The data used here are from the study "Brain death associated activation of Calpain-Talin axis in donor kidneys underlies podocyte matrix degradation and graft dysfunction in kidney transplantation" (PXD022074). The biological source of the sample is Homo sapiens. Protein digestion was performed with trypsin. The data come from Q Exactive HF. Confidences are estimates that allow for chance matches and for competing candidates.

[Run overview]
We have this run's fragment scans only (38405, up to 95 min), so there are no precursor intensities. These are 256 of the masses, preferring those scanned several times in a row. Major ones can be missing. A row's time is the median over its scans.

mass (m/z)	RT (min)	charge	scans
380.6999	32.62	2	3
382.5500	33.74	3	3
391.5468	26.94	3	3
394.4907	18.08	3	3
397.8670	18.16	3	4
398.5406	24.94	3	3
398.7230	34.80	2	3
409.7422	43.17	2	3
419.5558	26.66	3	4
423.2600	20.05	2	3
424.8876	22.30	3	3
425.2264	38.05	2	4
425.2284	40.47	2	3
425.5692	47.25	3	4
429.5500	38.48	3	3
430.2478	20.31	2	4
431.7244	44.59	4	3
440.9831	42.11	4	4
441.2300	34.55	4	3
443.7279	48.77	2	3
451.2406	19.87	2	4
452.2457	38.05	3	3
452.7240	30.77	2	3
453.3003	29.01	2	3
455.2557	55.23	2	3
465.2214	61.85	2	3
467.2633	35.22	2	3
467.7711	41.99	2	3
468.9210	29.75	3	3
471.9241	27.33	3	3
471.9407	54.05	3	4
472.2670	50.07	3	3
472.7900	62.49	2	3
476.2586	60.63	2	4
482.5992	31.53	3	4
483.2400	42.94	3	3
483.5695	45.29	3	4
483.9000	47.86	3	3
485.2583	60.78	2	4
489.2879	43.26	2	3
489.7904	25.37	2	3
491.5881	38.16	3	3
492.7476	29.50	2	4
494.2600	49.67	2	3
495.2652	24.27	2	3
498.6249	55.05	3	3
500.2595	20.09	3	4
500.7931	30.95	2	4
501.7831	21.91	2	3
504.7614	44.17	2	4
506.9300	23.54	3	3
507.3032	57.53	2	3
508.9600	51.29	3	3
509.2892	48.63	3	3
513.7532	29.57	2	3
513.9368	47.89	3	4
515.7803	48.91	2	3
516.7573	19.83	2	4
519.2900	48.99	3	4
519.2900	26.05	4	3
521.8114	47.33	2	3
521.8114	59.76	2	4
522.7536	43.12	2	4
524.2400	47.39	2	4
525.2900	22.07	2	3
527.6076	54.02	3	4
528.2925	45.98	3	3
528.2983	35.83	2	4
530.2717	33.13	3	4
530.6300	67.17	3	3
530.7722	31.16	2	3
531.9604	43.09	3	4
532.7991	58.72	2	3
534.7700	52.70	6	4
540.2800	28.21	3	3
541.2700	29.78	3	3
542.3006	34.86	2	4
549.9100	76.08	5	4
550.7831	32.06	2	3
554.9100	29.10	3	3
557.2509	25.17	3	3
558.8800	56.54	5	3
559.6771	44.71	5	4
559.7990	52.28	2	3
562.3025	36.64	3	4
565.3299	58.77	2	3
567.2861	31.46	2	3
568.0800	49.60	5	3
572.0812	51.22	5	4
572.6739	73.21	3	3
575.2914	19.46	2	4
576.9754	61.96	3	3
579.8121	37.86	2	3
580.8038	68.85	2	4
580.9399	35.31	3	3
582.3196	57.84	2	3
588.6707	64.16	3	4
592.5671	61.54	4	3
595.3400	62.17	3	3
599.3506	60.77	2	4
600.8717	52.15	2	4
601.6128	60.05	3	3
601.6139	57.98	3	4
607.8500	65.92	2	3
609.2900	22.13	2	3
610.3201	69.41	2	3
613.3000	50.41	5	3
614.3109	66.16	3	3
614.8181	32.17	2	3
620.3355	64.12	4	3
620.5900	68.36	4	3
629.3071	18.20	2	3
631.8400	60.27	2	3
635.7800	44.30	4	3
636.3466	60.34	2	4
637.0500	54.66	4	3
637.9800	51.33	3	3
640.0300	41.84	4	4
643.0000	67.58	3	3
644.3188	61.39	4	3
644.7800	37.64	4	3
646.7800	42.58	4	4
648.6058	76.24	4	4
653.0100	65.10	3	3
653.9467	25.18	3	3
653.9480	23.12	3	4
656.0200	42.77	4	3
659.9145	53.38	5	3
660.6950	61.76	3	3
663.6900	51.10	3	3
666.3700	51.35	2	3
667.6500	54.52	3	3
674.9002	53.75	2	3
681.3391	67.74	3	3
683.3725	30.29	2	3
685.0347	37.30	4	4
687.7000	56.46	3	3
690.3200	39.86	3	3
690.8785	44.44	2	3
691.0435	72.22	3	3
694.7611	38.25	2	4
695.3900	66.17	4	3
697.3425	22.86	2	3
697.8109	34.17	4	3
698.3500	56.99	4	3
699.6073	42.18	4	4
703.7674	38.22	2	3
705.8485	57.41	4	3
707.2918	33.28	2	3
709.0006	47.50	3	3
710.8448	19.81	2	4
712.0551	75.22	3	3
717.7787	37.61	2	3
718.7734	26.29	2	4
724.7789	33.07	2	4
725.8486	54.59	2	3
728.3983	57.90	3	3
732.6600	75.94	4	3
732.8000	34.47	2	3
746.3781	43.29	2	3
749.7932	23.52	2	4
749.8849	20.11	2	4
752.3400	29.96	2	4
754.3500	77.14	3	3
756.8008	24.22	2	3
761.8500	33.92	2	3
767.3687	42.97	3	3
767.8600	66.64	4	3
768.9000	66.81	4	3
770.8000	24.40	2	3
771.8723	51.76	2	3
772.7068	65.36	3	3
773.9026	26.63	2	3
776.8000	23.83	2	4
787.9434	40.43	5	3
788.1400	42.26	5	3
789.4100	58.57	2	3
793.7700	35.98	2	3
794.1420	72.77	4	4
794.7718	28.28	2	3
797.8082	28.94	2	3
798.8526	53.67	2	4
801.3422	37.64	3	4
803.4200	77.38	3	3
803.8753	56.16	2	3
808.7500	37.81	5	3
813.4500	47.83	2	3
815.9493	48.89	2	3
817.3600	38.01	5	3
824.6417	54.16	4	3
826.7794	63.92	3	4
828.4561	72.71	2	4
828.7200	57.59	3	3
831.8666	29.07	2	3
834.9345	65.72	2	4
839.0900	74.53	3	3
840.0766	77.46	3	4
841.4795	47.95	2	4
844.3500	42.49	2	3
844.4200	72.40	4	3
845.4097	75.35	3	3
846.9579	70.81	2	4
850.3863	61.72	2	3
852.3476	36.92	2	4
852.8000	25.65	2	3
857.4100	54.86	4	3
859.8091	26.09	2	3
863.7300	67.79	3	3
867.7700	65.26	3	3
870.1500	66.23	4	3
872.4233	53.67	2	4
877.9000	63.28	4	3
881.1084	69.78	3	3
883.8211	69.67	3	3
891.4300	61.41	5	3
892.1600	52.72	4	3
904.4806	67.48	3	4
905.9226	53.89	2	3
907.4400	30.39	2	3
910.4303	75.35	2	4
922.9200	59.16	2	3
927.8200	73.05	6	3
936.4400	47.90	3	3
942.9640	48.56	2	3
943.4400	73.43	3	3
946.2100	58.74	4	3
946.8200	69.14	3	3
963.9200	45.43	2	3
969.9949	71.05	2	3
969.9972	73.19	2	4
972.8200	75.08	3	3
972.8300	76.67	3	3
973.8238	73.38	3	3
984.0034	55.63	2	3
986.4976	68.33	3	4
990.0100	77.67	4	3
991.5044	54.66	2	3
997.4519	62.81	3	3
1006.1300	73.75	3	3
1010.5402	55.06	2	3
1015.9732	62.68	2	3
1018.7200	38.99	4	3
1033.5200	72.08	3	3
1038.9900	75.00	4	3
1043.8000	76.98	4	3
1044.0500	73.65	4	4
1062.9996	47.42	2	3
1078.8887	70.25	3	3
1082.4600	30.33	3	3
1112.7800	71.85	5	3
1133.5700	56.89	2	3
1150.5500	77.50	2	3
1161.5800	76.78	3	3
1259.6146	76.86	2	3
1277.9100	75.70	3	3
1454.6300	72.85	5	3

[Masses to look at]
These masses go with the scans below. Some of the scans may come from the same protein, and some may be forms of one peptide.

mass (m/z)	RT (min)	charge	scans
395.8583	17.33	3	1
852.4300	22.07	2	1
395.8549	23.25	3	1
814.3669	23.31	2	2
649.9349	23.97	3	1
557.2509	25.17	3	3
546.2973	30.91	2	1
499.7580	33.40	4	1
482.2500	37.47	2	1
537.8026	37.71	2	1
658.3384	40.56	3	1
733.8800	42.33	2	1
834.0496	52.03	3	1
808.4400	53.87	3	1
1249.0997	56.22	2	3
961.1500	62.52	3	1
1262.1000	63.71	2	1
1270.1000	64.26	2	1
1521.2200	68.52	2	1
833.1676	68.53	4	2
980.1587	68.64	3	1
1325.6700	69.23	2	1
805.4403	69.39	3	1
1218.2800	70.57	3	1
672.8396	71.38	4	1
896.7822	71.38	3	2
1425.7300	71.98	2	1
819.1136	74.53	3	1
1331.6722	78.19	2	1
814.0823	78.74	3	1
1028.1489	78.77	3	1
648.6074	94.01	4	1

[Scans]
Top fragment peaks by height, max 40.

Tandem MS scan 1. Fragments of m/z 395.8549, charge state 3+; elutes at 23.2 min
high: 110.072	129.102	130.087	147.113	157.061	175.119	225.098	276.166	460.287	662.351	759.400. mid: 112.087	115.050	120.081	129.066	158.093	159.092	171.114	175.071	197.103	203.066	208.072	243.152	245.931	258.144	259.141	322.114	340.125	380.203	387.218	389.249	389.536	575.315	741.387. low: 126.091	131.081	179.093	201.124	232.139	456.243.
Peak annotations: 175.119 is y1, 276.166 is y2, 389.249 is y3, 460.287 is y4, 575.315 is y5, 662.351 is y6, 759.400 is y7, 380.203 is y7^2, 203.066 is b2, 158.093 is y1-NH3, 259.141 is y2-NH3, 741.387 is y7-H2O, 175.071 is a2, 197.103 is int SH-CO, 225.098 is int SH, 322.114 is int DSH-H2O, 340.125 is int DSH, 110.072 is Imm-H, 112.087 is Imm-R-NH3
Sequences that fit: {"SDSHPSDALTR": "confident"}

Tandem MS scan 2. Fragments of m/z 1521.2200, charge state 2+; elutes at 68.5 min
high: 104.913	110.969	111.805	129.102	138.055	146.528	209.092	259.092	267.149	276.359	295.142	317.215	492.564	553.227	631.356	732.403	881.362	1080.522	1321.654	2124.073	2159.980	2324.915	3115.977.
Peak annotations: 317.215 is y3, 631.356 is y5, 732.403 is y6, 1321.654 is y11, 1080.522 is y19^2, 295.142 is b2, 553.227 is b4, 881.362 is b7, 129.102 is y1-H2O, 267.149 is a2, 259.092 is int EE
Sequences that fit: {"FFEEVNDPAKNDALEMVEETTWQGLK picked at isotope +1": "fairly confident"}

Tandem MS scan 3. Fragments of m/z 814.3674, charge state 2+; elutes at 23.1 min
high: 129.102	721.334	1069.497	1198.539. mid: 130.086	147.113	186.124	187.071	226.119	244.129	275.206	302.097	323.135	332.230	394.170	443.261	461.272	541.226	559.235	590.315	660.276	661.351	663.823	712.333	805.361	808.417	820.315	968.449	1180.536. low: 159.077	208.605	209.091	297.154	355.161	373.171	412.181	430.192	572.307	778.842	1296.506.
Peak annotations: 147.113 is y1, 275.206 is y2, 332.230 is y3, 461.272 is y4, 590.315 is y5, 661.351 is y6, 808.417 is y7, 968.449 is y8, 1069.497 is y9, 1198.539 is y10, 663.823 is y11^2, 721.334 is y12^2, 778.842 is y13^2, 187.071 is b2, 302.097 is b3, 430.192 is b4, 559.235 is b5, 660.276 is b6, 820.315 is b7, 1296.506 is b11, 129.102 is y1-H2O, 130.086 is y1-NH3, 443.261 is y4-H2O, 572.307 is y5-H2O, 1180.536 is y10-H2O, 712.333 is y12-H2O^2, 412.181 is b4-H2O, 541.226 is b5-H2O, 159.077 is a2, 805.361 is precursor-H2O^2, 186.124 is int GK, 244.129 is int DK, 355.161 is int DKE-H2O, 373.171 is int DKE
Sequences that fit: {"ADDKETC[Carbamidomethyl]FAEEGKK": "confident"}

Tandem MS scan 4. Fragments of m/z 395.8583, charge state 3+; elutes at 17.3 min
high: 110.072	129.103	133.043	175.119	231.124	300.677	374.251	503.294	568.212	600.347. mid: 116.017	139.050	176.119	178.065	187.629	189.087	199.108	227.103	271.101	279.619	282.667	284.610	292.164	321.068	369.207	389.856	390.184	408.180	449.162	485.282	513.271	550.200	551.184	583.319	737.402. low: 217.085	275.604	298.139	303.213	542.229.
Peak annotations: 175.119 is y1, 303.213 is y2, 374.251 is y3, 187.629 is y3^2, 503.294 is y4, 600.347 is y5, 300.677 is y5^2, 737.402 is y6, 369.207 is y6^2, 513.271 is y8^2, 321.068 is b2, 449.162 is b3, 485.282 is y4-H2O, 583.319 is y5-NH3, 292.164 is y5-NH3^2, 568.212 is b4-H2O, 284.610 is b4-H2O^2, 133.043 is a1, 389.856 is precursor-H2O^3, 390.184 is precursor-NH3^3, 199.108 is int PE-CO, 227.103 is int PE, 298.139 is int PEA, 110.072 is Imm-H
Sequences that fit: {"C[Carbamidomethyl]C[Carbamidomethyl]KHPEAKR": "confident"}

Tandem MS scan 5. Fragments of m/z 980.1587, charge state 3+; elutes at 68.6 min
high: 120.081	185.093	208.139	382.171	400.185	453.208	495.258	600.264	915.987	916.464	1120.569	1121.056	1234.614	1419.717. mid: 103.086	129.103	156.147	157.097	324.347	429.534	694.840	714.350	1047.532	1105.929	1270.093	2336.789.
Peak annotations: 495.258 is y5, 1419.717 is y14, 915.987 is y18^2, 1120.569 is y21^2, 1234.614 is y23^2, 185.093 is b2, 400.185 is b4, 600.264 is b6, 129.103 is y1-H2O, 382.171 is b4-H2O, 453.208 is b5-H2O, 157.097 is a2, 120.081 is Imm-F
Sequences that fit: {"[Delta:H(2)C(2)]-ASNTAEVFFDGVRVPSENVLGEVGSGFK": "tentative"}

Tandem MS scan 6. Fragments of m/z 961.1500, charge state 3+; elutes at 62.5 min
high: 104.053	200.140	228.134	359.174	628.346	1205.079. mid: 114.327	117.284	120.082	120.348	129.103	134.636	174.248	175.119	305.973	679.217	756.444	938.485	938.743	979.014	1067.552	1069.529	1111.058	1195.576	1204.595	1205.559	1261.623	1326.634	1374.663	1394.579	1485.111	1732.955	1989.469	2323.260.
Peak annotations: 175.119 is y1, 628.346 is y6, 756.444 is y7, 938.485 is y16^2, 1111.058 is y19^2, 1205.079 is y21^2, 1261.623 is y22^2, 228.134 is b2, 359.174 is b3, 1374.663 is y24-H2O^2, 1195.576 is b21-NH3^2, 200.140 is a2, 104.053 is Imm-M, 120.082 is Imm-F
Sequences that fit: {"NLMLSTSEEMIEKEFN[Deamidated]NIKPGAVER picked at isotope +1": "tentative", "NLMLSTSEEMIEKEFNN[Deamidated]IKPGAVER picked at isotope +1": "tentative"}

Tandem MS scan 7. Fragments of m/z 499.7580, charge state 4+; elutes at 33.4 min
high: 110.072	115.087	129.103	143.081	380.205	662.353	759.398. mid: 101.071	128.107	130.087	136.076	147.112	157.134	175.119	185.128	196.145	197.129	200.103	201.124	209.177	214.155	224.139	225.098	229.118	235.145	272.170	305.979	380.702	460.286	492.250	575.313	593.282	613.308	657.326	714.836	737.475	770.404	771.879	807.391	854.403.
Relative to scan 1, this peptide measures about 810.46 Da heavier. The peaks in common include that scan's y1, y4, y5, y6, y7 and y7^2.
Peak annotations: 175.119 is y1, 460.286 is y4, 575.313 is y5, 662.353 is y6, 759.398 is y7, 380.205 is y7^2, 492.250 is y9^2, 593.282 is y11^2, 657.326 is y12^2, 714.836 is y13^2, 143.081 is b2, 115.087 is a2, 157.134 is int LA-CO, 185.128 is int LA, 200.103 is int AQ, 201.124 is int LD-CO, 225.098 is int SH, 229.118 is int LD, 101.071 is Imm-Q, 110.072 is Imm-H
Sequences that fit: {"AAQLALDKSDSHPSDALTR": "confident"}

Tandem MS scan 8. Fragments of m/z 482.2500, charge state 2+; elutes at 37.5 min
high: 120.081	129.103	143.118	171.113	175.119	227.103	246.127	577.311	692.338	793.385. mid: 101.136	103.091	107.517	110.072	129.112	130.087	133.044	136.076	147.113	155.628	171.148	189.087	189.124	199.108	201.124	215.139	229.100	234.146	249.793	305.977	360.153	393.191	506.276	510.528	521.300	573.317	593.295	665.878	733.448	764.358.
Peak annotations: 175.119 is y1, 393.191 is y3, 506.276 is y4, 577.311 is y5, 692.338 is y6, 793.385 is y7, 171.113 is b2, 143.118 is a2, 201.124 is int VT, 129.112 is Imm-R
Sequences that fit: {"AVTDAIMSR": "confident"}

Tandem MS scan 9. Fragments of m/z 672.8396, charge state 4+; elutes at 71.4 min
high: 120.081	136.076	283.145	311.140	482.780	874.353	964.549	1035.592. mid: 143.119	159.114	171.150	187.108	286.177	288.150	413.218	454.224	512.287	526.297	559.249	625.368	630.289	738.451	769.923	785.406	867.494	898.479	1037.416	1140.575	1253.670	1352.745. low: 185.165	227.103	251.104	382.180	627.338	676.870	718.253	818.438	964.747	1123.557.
Peak annotations: 413.218 is y3, 526.297 is y4, 625.368 is y5, 785.406 is y6, 898.479 is y7, 1140.575 is y9, 1253.670 is y10, 627.338 is y10^2, 1352.745 is y11, 676.870 is y11^2, 769.923 is y13^2, 288.150 is b2, 559.249 is b4, 630.289 is b5, 874.353 is b7, 1037.416 is b8, 1123.557 is y9-NH3, 286.177 is int SVV, 136.076 is Imm-Y
Sequences that fit: {"RMPC[Propionamide]AEDYLSVVLNQLC[Carbamidomethyl]VLHEK": "leaning"}

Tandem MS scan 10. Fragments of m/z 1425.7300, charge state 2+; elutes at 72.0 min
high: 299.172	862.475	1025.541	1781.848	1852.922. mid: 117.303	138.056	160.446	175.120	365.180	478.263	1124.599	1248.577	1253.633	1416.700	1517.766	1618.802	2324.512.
Peak annotations: 175.120 is y1, 862.475 is y8, 1025.541 is y9, 1124.599 is y10, 1253.633 is y11, 1416.700 is y12, 1517.766 is y13, 1618.802 is y14, 1781.848 is y15, 1852.922 is y16, 299.172 is b3
Sequences that fit: {"QAVTLGQDLAAYTTYEVYPTFAVTAR picked at isotope +1": "fairly confident"}

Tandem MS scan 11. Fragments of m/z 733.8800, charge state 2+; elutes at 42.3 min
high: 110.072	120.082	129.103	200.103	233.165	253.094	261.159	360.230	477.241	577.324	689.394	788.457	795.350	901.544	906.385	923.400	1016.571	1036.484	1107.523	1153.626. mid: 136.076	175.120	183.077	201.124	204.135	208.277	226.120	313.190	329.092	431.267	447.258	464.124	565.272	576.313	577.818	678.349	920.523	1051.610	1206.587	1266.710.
Peak annotations: 204.135 is y2, 447.258 is y4, 795.350 is y7, 923.400 is y8, 1036.484 is y9, 1107.523 is y10, 1206.587 is y11, 261.159 is b2, 360.230 is b3, 431.267 is b4, 129.103 is y1-H2O, 906.385 is y8-NH3, 233.165 is a2, 464.124 is int GC[Carbamidomethyl]MD, 120.082 is Imm-F
Sequences that fit: {"LFVALQGC[Carbamidomethyl]MDKGK": "confident"}

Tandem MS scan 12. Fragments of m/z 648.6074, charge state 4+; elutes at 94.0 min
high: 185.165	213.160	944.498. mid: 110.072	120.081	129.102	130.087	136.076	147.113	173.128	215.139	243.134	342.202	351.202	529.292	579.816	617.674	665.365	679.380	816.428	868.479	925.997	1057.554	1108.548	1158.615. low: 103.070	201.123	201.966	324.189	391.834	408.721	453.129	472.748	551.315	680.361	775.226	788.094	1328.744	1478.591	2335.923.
Peak annotations: 147.113 is y1, 351.202 is y3, 551.315 is y5, 679.380 is y6, 816.428 is y7, 408.721 is y7^2, 944.498 is y9, 472.748 is y9^2, 529.292 is y10^2, 1158.615 is y11, 579.816 is y11^2, 1328.744 is y13, 213.160 is b2, 342.202 is b3, 129.102 is y1-H2O, 130.087 is y1-NH3, 324.189 is b3-H2O, 185.165 is a2, 173.128 is int SI-CO, 201.123 is int SI, 215.139 is int IT, 243.134 is int EI, 110.072 is Imm-H, 120.081 is Imm-F
Sequences that fit: {"LVEIVGMHDLGVGITLGAHQSIGFK": "fairly confident"}

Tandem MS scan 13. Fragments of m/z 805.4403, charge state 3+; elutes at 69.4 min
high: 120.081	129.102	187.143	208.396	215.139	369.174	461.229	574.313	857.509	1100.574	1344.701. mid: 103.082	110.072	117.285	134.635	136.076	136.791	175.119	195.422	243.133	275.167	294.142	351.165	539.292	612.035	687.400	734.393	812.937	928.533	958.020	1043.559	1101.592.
Peak annotations: 275.167 is y3, 461.229 is y5, 574.313 is y6, 687.400 is y7, 857.509 is y9, 928.533 is y10, 1043.559 is y11, 1100.574 is y12, 1344.701 is y14, 958.020 is y20^2, 243.133 is b2, 129.102 is y1-H2O, 369.174 is b4-H2O, 539.292 is b6-H2O, 215.139 is a2, 120.081 is Imm-F
Sequences that fit: {"ELSGLGSALKNPFGN[Deamidated]AGLLLGEAGK": "fairly confident"}

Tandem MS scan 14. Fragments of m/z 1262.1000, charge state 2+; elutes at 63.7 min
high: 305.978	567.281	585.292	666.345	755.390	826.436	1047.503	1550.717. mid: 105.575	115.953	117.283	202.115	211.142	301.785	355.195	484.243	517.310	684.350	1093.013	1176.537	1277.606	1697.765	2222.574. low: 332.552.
Peak annotations: 517.310 is y5, 1047.503 is y11, 1176.537 is y12, 1277.606 is y13, 1550.717 is y15, 1697.765 is y16, 211.142 is b2, 355.195 is b4, 484.243 is b5, 585.292 is b6, 684.350 is b7, 755.390 is b8, 826.436 is b9, 567.281 is b6-H2O, 666.345 is b7-H2O
Sequences that fit: {"[Delta:H(2)C(2)]-LASGETVAAFC[Carbamidomethyl]LTEPSSGSDAASIR": "fairly confident"}

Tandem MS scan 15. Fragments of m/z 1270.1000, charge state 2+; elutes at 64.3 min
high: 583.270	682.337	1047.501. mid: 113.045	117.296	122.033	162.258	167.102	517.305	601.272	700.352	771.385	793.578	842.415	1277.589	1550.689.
Peak annotations: 517.305 is y5, 1047.501 is y11, 1277.589 is y13, 1550.689 is y15, 601.272 is b6, 700.352 is b7, 771.385 is b8, 842.415 is b9, 583.270 is b6-H2O, 682.337 is b7-H2O
Sequences that fit: {"[Acetyl]-LASGETVAAFC[Carbamidomethyl]LTEPSSGSDAASIR": "tentative"}

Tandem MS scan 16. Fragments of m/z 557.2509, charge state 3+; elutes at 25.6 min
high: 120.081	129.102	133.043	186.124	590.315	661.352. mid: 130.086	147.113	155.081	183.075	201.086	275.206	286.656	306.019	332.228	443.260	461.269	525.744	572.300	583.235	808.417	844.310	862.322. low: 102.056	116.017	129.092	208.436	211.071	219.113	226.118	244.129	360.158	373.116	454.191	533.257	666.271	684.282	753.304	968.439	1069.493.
Against scan 3, the neutral mass is about 42.01 Da heavier. Shared peaks include that scan's y2, y3, y4, y5, y6, y7, y8 and y9. Moved by the same mass: scan 3's b7 to 862.322.
Peak annotations: 147.113 is y1, 275.206 is y2, 332.228 is y3, 461.269 is y4, 590.315 is y5, 661.352 is y6, 808.417 is y7, 968.439 is y8, 1069.493 is y9, 862.322 is b7, 129.102 is y1-H2O, 130.086 is y1-NH3, 443.260 is y4-H2O, 572.300 is y5-H2O, 286.656 is y5-H2O^2, 211.071 is b2-H2O, 454.191 is b4-H2O, 583.235 is b5-H2O, 684.282 is b6-H2O, 844.310 is b7-H2O, 753.304 is b13-H2O^2, 201.086 is a2, 186.124 is int GK, 219.113 is int FA, 244.129 is int DK, 102.056 is Imm-E, 120.081 is Imm-F, 133.043 is Imm-C(cam)
Sequences that fit: {"[Acetyl]-ADDKETC[Carbamidomethyl]FAEEGKK": "fairly confident"}

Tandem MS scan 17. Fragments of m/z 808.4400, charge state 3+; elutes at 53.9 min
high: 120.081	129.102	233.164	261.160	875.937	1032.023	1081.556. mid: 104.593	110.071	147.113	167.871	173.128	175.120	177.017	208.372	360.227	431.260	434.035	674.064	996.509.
Peak annotations: 147.113 is y1, 875.937 is y17^2, 996.509 is y19^2, 1032.023 is y20^2, 1081.556 is y21^2, 261.160 is b2, 360.227 is b3, 431.260 is b4, 129.102 is y1-H2O, 233.164 is a2, 120.081 is Imm-F
Sequences that fit: {"LFVALQGC[Carbamidomethyl]MDKGKELSGLGSALK picked at isotope +1": "tentative"}

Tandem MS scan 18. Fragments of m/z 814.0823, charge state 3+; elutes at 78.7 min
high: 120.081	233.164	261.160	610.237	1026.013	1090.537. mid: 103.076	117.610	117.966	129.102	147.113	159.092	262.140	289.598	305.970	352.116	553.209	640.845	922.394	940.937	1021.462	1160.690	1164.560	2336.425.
Peak annotations: 147.113 is y1, 262.140 is y2, 553.209 is y4, 610.237 is y5, 922.394 is y8, 1021.462 is y9, 1026.013 is y18^2, 1090.537 is y19^2, 261.160 is b2, 129.102 is y1-H2O, 233.164 is a2, 120.081 is Imm-F
Sequences that fit: {"IFEGTNDILRLFVALQGC[Carbamidomethyl]MDK": "fairly confident"}

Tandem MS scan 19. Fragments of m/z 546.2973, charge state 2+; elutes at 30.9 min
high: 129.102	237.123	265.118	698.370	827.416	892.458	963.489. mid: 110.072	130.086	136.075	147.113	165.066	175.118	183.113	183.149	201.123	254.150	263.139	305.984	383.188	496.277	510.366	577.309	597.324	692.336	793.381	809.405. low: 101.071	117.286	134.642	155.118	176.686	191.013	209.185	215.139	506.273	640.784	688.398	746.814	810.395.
Compared with scan 8, the neutral mass is about 128.09 Da heavier. Recurring here: scan 8's y1, y4, y5, y6 and y7.
Peak annotations: 175.118 is y1, 506.273 is y4, 577.309 is y5, 692.336 is y6, 793.381 is y7, 892.458 is y8, 963.489 is y9, 183.113 is b2-NH3
Sequences that fit: {"KAVTDAIMSR": "confident"}

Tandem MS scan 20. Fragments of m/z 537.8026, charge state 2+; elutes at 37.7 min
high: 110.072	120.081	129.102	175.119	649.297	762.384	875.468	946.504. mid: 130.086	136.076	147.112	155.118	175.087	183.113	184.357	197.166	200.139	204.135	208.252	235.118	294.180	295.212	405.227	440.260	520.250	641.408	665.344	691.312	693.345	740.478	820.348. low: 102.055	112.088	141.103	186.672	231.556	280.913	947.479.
Peak annotations: 175.119 is y1, 405.227 is y3, 520.250 is y4, 649.297 is y5, 762.384 is y6, 875.468 is y7, 946.504 is y8, 200.139 is b2, 183.113 is b2-NH3, 295.212 is b3-H2O, 102.055 is Imm-E, 112.088 is Imm-R-NH3
Sequences that fit: {"KAILEDMVR": "confident"}

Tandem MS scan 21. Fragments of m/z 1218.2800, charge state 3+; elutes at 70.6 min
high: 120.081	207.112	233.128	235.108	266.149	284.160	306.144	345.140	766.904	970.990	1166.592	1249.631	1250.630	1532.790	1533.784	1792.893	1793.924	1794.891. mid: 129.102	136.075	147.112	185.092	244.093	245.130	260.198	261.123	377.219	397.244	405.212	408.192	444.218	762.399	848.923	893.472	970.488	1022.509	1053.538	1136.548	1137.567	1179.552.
Peak annotations: 147.112 is y1, 260.198 is y2, 893.472 is y7, 1022.509 is y8, 1136.548 is y9, 1249.631 is y10, 1532.790 is y13, 766.904 is y13^2, 1792.893 is y15, 970.488 is y16^2, 235.108 is b2, 306.144 is b3, 405.212 is b4, 1053.538 is b10, 1166.592 is b11, 129.102 is y1-H2O, 444.218 is b5-H2O, 1250.630 is b12-NH3, 207.112 is a2, 377.219 is a4, 185.092 is int PS, 233.128 is int PY-CO, 244.093 is int DQ, 245.130 is int FP, 261.123 is int PY, 266.149 is int PSV-H2O, 284.160 is int PSV, 345.140 is int TDQ, 397.244 is int PSVL, 408.192 is int FPY, 120.081 is Imm-F, 136.075 is Imm-Y, 970.990 is y16^2 13C, 1533.784 is y13 13C
Sequences that fit: {"SFAVGMFKGQLTTDQVFPYPSVLNEEQTQFLK picked at isotope +3": "leaning", "SFAVGMFKGQLTTDQ[Deamidated]VFPYPSVLNEEQTQFLK picked at isotope +2": "doubtful"}

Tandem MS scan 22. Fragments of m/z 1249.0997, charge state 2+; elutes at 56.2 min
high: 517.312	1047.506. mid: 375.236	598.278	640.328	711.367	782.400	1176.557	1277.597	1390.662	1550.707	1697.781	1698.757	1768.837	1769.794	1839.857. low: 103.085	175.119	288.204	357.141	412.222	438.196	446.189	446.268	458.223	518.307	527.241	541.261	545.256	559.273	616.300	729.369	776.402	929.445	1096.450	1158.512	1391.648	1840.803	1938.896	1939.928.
Against scan 14, the neutral mass is about 26.00 Da lighter. Recurring here: that scan's y5, y11, y12, y13, y15 and y16.
Peak annotations: 175.119 is y1, 288.204 is y2, 375.236 is y3, 446.268 is y4, 517.312 is y5, 776.402 is y8, 1047.506 is y11, 1176.557 is y12, 1277.597 is y13, 1390.662 is y14, 1550.707 is y15, 1697.781 is y16, 1768.837 is y17, 1839.857 is y18, 1938.896 is y19, 458.223 is b5, 559.273 is b6, 729.369 is b8, 541.261 is b6-H2O, 640.328 is b7-H2O, 711.367 is b8-H2O, 782.400 is b9-H2O
Sequences that fit: {"LASGETVAAFC[Carbamidomethyl]LTEPSSGSDAASIR": "confident"}

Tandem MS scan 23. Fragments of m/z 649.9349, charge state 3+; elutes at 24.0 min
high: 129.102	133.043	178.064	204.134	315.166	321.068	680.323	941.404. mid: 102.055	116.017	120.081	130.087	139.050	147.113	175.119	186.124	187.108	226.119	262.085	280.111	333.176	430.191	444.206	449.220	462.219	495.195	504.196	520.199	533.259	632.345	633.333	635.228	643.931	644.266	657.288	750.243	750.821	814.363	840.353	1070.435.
Peak annotations: 147.113 is y1, 204.134 is y2, 333.176 is y3, 462.219 is y4, 533.259 is y5, 680.323 is y6, 840.353 is y7, 941.404 is y8, 1070.435 is y9, 657.288 is y11^2, 814.363 is y14^2, 321.068 is b2, 520.199 is b4, 635.228 is b5, 750.243 is b6, 504.196 is b8^2, 129.102 is y1-H2O, 130.087 is y1-NH3, 186.124 is y2-H2O, 187.108 is y2-NH3, 315.166 is y3-H2O, 444.206 is y4-H2O, 495.195 is b8-H2O^2, 133.043 is a1, 643.931 is precursor-H2O^3, 644.266 is precursor-NH3^3, 262.085 is int TC[Carbamidomethyl], 430.191 is int KADD, 102.055 is Imm-E, 120.081 is Imm-F
Sequences that fit: {"C[Carbamidomethyl]C[Carbamidomethyl]KADDKETC[Carbamidomethyl]FAEEGK": "confident"}

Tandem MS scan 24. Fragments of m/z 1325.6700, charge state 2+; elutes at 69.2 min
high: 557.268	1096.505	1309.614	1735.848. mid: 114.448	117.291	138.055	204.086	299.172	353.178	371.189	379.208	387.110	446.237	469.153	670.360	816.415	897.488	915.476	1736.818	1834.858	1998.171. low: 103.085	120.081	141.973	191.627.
Peak annotations: 1096.505 is y9, 1309.614 is y12, 371.189 is b4, 816.415 is b8, 915.476 is b9, 353.178 is b4-H2O, 557.268 is b6-H2O, 446.237 is int FGLQ, 120.081 is Imm-F
Sequences that fit: {"ELGAFGLQVPSELGGVGLC[Carbamidomethyl]NTQYAR[Methyl]": "doubtful"}

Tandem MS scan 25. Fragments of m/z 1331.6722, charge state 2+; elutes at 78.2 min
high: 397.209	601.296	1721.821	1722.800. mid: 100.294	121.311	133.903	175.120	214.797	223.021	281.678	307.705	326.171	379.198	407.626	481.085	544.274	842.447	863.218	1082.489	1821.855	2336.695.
Peak annotations: 175.120 is y1, 1082.489 is y9, 1721.821 is y16, 326.171 is b3, 397.209 is b4, 544.274 is b5, 601.296 is b6, 842.447 is b8, 379.198 is b4-H2O
Sequences that fit: {"[Delta:H(2)C(2)]-ELGAFGLQVPSELGGVGLC[Carbamidomethyl]NTQYAR": "tentative"}

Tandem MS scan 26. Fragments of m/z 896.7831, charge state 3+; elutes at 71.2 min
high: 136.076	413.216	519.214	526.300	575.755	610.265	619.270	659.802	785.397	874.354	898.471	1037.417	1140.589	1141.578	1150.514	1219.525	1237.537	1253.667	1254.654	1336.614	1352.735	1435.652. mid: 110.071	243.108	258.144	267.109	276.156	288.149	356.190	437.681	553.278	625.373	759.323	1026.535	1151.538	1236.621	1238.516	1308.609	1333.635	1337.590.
Peak annotations: 276.156 is y2, 413.216 is y3, 526.300 is y4, 625.373 is y5, 785.397 is y6, 898.471 is y7, 1026.535 is y8, 1140.589 is y9, 1253.667 is y10, 1352.735 is y11, 288.149 is b2, 759.323 is b6, 874.354 is b7, 437.681 is b7^2, 1037.417 is b8, 519.214 is b8^2, 1150.514 is b9, 575.755 is b9^2, 1237.537 is b10, 619.270 is b10^2, 1336.614 is b11, 258.144 is y2-H2O, 1219.525 is b10-H2O, 610.265 is b10-H2O^2, 659.802 is b11-H2O^2, 1308.609 is a11, 243.108 is int NQ, 267.109 is int HE, 356.190 is int LNQ, 110.071 is Imm-H, 136.076 is Imm-Y
Sequences that fit: {"RMPC[Propionamide]AEDYLSVVLNQLC[Carbamidomethyl]VLHEK": "leaning"}

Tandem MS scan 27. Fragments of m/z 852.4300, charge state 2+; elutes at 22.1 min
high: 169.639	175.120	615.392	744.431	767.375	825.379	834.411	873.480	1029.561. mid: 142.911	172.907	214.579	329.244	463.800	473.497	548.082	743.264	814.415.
Peak annotations: 175.120 is y1, 615.392 is y5, 744.431 is y6, 873.480 is y7, 1029.561 is y9, 767.375 is y14^2
Sequences that fit: {"GISSSNEGVEEPSKKR": "fairly confident"}

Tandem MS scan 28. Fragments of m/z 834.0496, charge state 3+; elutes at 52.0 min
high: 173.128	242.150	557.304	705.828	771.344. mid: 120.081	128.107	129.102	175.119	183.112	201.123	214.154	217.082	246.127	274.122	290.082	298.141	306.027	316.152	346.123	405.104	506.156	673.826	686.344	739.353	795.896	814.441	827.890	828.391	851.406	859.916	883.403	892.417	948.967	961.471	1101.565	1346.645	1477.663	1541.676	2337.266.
Peak annotations: 175.119 is y1, 557.304 is y5, 686.344 is y6, 814.441 is y7, 961.471 is y8, 705.828 is y13^2, 1541.676 is y14, 771.344 is y14^2, 827.890 is y15^2, 201.123 is b2, 316.152 is b3, 1101.565 is y10-CH4SO, 1346.645 is y13-CH4SO, 673.826 is y13-CH4SO^2, 739.353 is y14-CH4SO^2, 795.896 is y15-CH4SO^2, 883.403 is y16-NH3^2, 183.112 is b2-H2O, 298.141 is b3-H2O, 173.128 is a2, 214.154 is int IQ-CO, 217.082 is int TD, 242.150 is int IQ, 246.127 is int C[Carbamidomethyl]I-CO, 274.122 is int C[Carbamidomethyl]I, 290.082 is int EC[Carbamidomethyl], 346.123 is int TDE, 405.104 is int DEC[Carbamidomethyl], 506.156 is int TDEC[Carbamidomethyl], 120.081 is Imm-F, 828.391 is y15^2 13C
Sequences that fit: {"VTDEC[Carbamidomethyl]IQIMGGMGFM[Oxidation]KEPGVER": "leaning", "VTDEC[Carbamidomethyl]IQIMGGM[Oxidation]GFMKEPGVER": "doubtful"}

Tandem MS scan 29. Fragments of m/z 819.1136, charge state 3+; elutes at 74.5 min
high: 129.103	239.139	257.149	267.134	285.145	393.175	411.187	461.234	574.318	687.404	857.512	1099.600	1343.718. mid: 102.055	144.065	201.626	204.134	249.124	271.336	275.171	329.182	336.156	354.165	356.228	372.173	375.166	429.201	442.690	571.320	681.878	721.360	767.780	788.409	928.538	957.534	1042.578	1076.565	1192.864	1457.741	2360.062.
Relative to scan 13, this peptide measures about 41.02 Da heavier. Recurring here: that scan's y3, y5, y6, y7, y9 and y10.
Peak annotations: 204.134 is y2, 275.171 is y3, 461.234 is y5, 574.318 is y6, 687.404 is y7, 857.512 is y9, 928.538 is y10, 1042.578 is y11, 1099.600 is y12, 1343.718 is y14, 957.534 is y20^2, 285.145 is b2, 372.173 is b3, 429.201 is b4, 129.103 is y1-H2O, 267.134 is b2-H2O, 354.165 is b3-H2O, 411.187 is b4-H2O, 144.065 is a1, 257.149 is a2, 329.182 is int LGSA, 356.228 is int LKN, 102.055 is Imm-E
Sequences that fit: {"[Acetyl]-ELSGLGSALKNPFGNAGLLLGEAGK": "fairly confident"}

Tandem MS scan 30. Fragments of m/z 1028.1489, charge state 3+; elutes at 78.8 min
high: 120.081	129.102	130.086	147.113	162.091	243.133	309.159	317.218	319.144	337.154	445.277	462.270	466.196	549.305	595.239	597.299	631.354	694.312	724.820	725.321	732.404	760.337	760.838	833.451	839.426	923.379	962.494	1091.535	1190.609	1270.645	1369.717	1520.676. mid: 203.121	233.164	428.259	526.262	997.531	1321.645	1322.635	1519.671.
Peak annotations: 147.113 is y1, 317.218 is y3, 445.277 is y4, 631.354 is y5, 732.404 is y6, 833.451 is y7, 962.494 is y8, 1091.535 is y9, 1190.609 is y10, 1321.645 is y11, 337.154 is b2, 466.196 is b3, 595.239 is b4, 694.312 is b5, 923.379 is b7, 724.820 is b12^2, 1519.671 is b13, 760.337 is b13^2, 129.102 is y1-H2O, 130.086 is y1-NH3, 319.144 is b2-H2O, 162.091 is a1, 309.159 is a2, 243.133 is int LE, 526.262 is int PAKND, 597.299 is int PAKNDA, 120.081 is Imm-F, 725.321 is b12^2 13C, 760.838 is b13^2 13C, 1520.676 is b13 13C
Sequences that fit: {"[Acetyl]-FFEEVNDPAKNDALEMVEETTWQGLK": "fairly confident"}

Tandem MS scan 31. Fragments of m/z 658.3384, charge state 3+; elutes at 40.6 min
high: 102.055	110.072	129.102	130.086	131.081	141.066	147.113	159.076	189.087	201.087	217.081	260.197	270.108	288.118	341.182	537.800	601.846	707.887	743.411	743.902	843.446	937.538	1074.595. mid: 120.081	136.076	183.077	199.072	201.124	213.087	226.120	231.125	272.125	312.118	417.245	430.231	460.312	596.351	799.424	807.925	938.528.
Peak annotations: 147.113 is y1, 260.197 is y2, 460.312 is y4, 743.411 is y14^2, 843.446 is y16^2, 217.081 is b2, 288.118 is b3, 129.102 is y1-H2O, 130.086 is y1-NH3, 199.072 is b2-H2O, 270.108 is b3-H2O, 189.087 is a2, 272.125 is int AEA, 341.182 is int PDK, 102.055 is Imm-E, 110.072 is Imm-H, 120.081 is Imm-F
Sequences that fit: {"SEAEAPDKHGSASFVSLLK": "fairly confident"}

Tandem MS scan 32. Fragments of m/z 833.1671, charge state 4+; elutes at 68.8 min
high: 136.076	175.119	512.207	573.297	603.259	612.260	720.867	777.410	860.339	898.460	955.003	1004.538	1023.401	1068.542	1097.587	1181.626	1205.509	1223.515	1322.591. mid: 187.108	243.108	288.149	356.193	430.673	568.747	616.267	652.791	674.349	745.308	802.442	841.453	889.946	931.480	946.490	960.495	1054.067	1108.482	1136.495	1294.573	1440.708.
Peak annotations: 175.119 is y1, 573.297 is y5, 674.349 is y6, 802.442 is y7, 931.480 is y8, 1068.542 is y9, 1181.626 is y10, 1440.708 is y12, 720.867 is y12^2, 777.410 is y13^2, 898.460 is y15^2, 955.003 is y16^2, 1004.538 is y17^2, 1054.067 is y18^2, 1097.587 is y19^2, 288.149 is b2, 616.267 is b5, 745.308 is b6, 860.339 is b7, 430.673 is b7^2, 1023.401 is b8, 512.207 is b8^2, 1136.495 is b9, 568.747 is b9^2, 1223.515 is b10, 612.260 is b10^2, 1322.591 is b11, 889.946 is y15-NH3^2, 946.490 is y16-NH3^2, 1205.509 is b10-H2O, 603.259 is b10-H2O^2, 652.791 is b11-H2O^2, 187.108 is int SV, 243.108 is int NQ, 356.193 is int LNQ, 136.076 is Imm-Y
Sequences that fit: {"RMPC[Carbamidomethyl]AEDYLSVVLNQLC[Carbamidomethyl]VLHEKTPVSDR": "confident"}

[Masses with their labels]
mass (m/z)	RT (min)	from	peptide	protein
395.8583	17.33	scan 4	C[Carbamidomethyl]C[Carbamidomethyl]KHPEAKR	ALB
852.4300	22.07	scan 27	GISSSNEGVEEPSKKR	CDKN2AIP
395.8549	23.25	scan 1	SDSHPSDALTR	ACADVL
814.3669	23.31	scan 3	ADDKETC[Carbamidomethyl]FAEEGKK	ALB
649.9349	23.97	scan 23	C[Carbamidomethyl]C[Carbamidomethyl]KADDKETC[Carbamidomethyl]FAEEGK	ALB
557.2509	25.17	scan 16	[Acetyl]-ADDKETC[Carbamidomethyl]FAEEGKK	ALB
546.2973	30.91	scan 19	KAVTDAIMSR	SYVN1
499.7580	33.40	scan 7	AAQLALDKSDSHPSDALTR	ACADVL
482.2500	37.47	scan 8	AVTDAIMSR	SYVN1
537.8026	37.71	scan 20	KAILEDMVR	ACSL1 (or a close relative)
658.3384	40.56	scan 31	SEAEAPDKHGSASFVSLLK	CDKN2AIP
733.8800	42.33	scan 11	LFVALQGC[Carbamidomethyl]MDKGK	ACADVL
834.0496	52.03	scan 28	VTDEC[Carbamidomethyl]IQIMGGMGFM[Oxidation]KEPGVER (site uncertain)	ACADVL
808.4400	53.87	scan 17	LFVALQGC[Carbamidomethyl]MDKGKELSGLGSALK picked at isotope +1 (uncertain)	ACADVL, if the peptide is right
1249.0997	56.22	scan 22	LASGETVAAFC[Carbamidomethyl]LTEPSSGSDAASIR	ACADVL
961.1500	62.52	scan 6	NLMLSTSEEMIEKEFN[Deamidated]NIKPGAVER picked at isotope +1 (uncertain)	A1CF
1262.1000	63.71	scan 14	[Delta:H(2)C(2)]-LASGETVAAFC[Carbamidomethyl]LTEPSSGSDAASIR	ACADVL
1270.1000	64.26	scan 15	[Acetyl]-LASGETVAAFC[Carbamidomethyl]LTEPSSGSDAASIR (only a guess)	ACADVL, if the peptide is right
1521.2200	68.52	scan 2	FFEEVNDPAKNDALEMVEETTWQGLK picked at isotope +1	ACADVL
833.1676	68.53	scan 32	RMPC[Carbamidomethyl]AEDYLSVVLNQLC[Carbamidomethyl]VLHEKTPVSDR	ALB
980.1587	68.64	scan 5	[Delta:H(2)C(2)]-ASNTAEVFFDGVRVPSENVLGEVGSGFK (only a guess)	ACADVL, if the peptide is right
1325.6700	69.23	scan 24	ELGAFGLQVPSELGGVGLC[Carbamidomethyl]NTQYAR[Methyl] (only a guess)	ACADVL, if the peptide is right
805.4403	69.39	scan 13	ELSGLGSALKNPFGN[Deamidated]AGLLLGEAGK	ACADVL
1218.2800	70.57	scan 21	SFAVGMFKGQLTTDQVFPYPSVLNEEQTQFLK picked at isotope +3 (uncertain)	ACADVL
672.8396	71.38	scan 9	RMPC[Propionamide]AEDYLSVVLNQLC[Carbamidomethyl]VLHEK (uncertain)	ALB, if the peptide is right
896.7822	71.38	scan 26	RMPC[Propionamide]AEDYLSVVLNQLC[Carbamidomethyl]VLHEK (uncertain)	ALB, if the peptide is right
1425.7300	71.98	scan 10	QAVTLGQDLAAYTTYEVYPTFAVTAR picked at isotope +1	A1CF
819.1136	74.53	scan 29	[Acetyl]-ELSGLGSALKNPFGNAGLLLGEAGK	ACADVL
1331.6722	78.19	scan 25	[Delta:H(2)C(2)]-ELGAFGLQVPSELGGVGLC[Carbamidomethyl]NTQYAR (only a guess)	ACADVL, if the peptide is right
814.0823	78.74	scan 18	IFEGTNDILRLFVALQGC[Carbamidomethyl]MDK	ACADVL
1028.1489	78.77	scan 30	[Acetyl]-FFEEVNDPAKNDALEMVEETTWQGLK	ACADVL
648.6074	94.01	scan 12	LVEIVGMHDLGVGITLGAHQSIGFK	ACADVL

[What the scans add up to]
- Scans 1, 2, 7, 11, 12, 13, 14, 18, 21, 22, 28, 29 and 30: 10 peptides of Very long-chain specific acyl-CoA dehydrogenase, mitochondrial (ACADVL, P49748). These scans cover residues 44-62, 72-103, 112-137, 163-187, 205-229, 429-450 and 460-507 of its 655 residues. Scans 5, 15, 17, 24 and 25 may belong here too.
- Scans 3, 4, 16, 23 and 32: 4 peptides of Albumin (ALB, P02768). These scans cover residues 461-496 and 582-598 of its 609 residues. Scans 9 and 26 may belong here too.
- Scans 6 and 10: 2 peptides of APOBEC1 complementation factor (A1CF, Q9NQ94). These scans cover residues 237-261 and 562-587 of its 594 residues.
- Scans 8 and 19: 2 peptides of E3 ubiquitin-protein ligase synoviolin (SYVN1, Q86TM6). These scans cover residues 257-266 of its 617 residues.
- Scans 27 and 31: 2 peptides of CDKN2A-interacting protein (CDKN2AIP, Q9NXV6). These scans cover residues 129-144 and 231-249 of its 580 residues.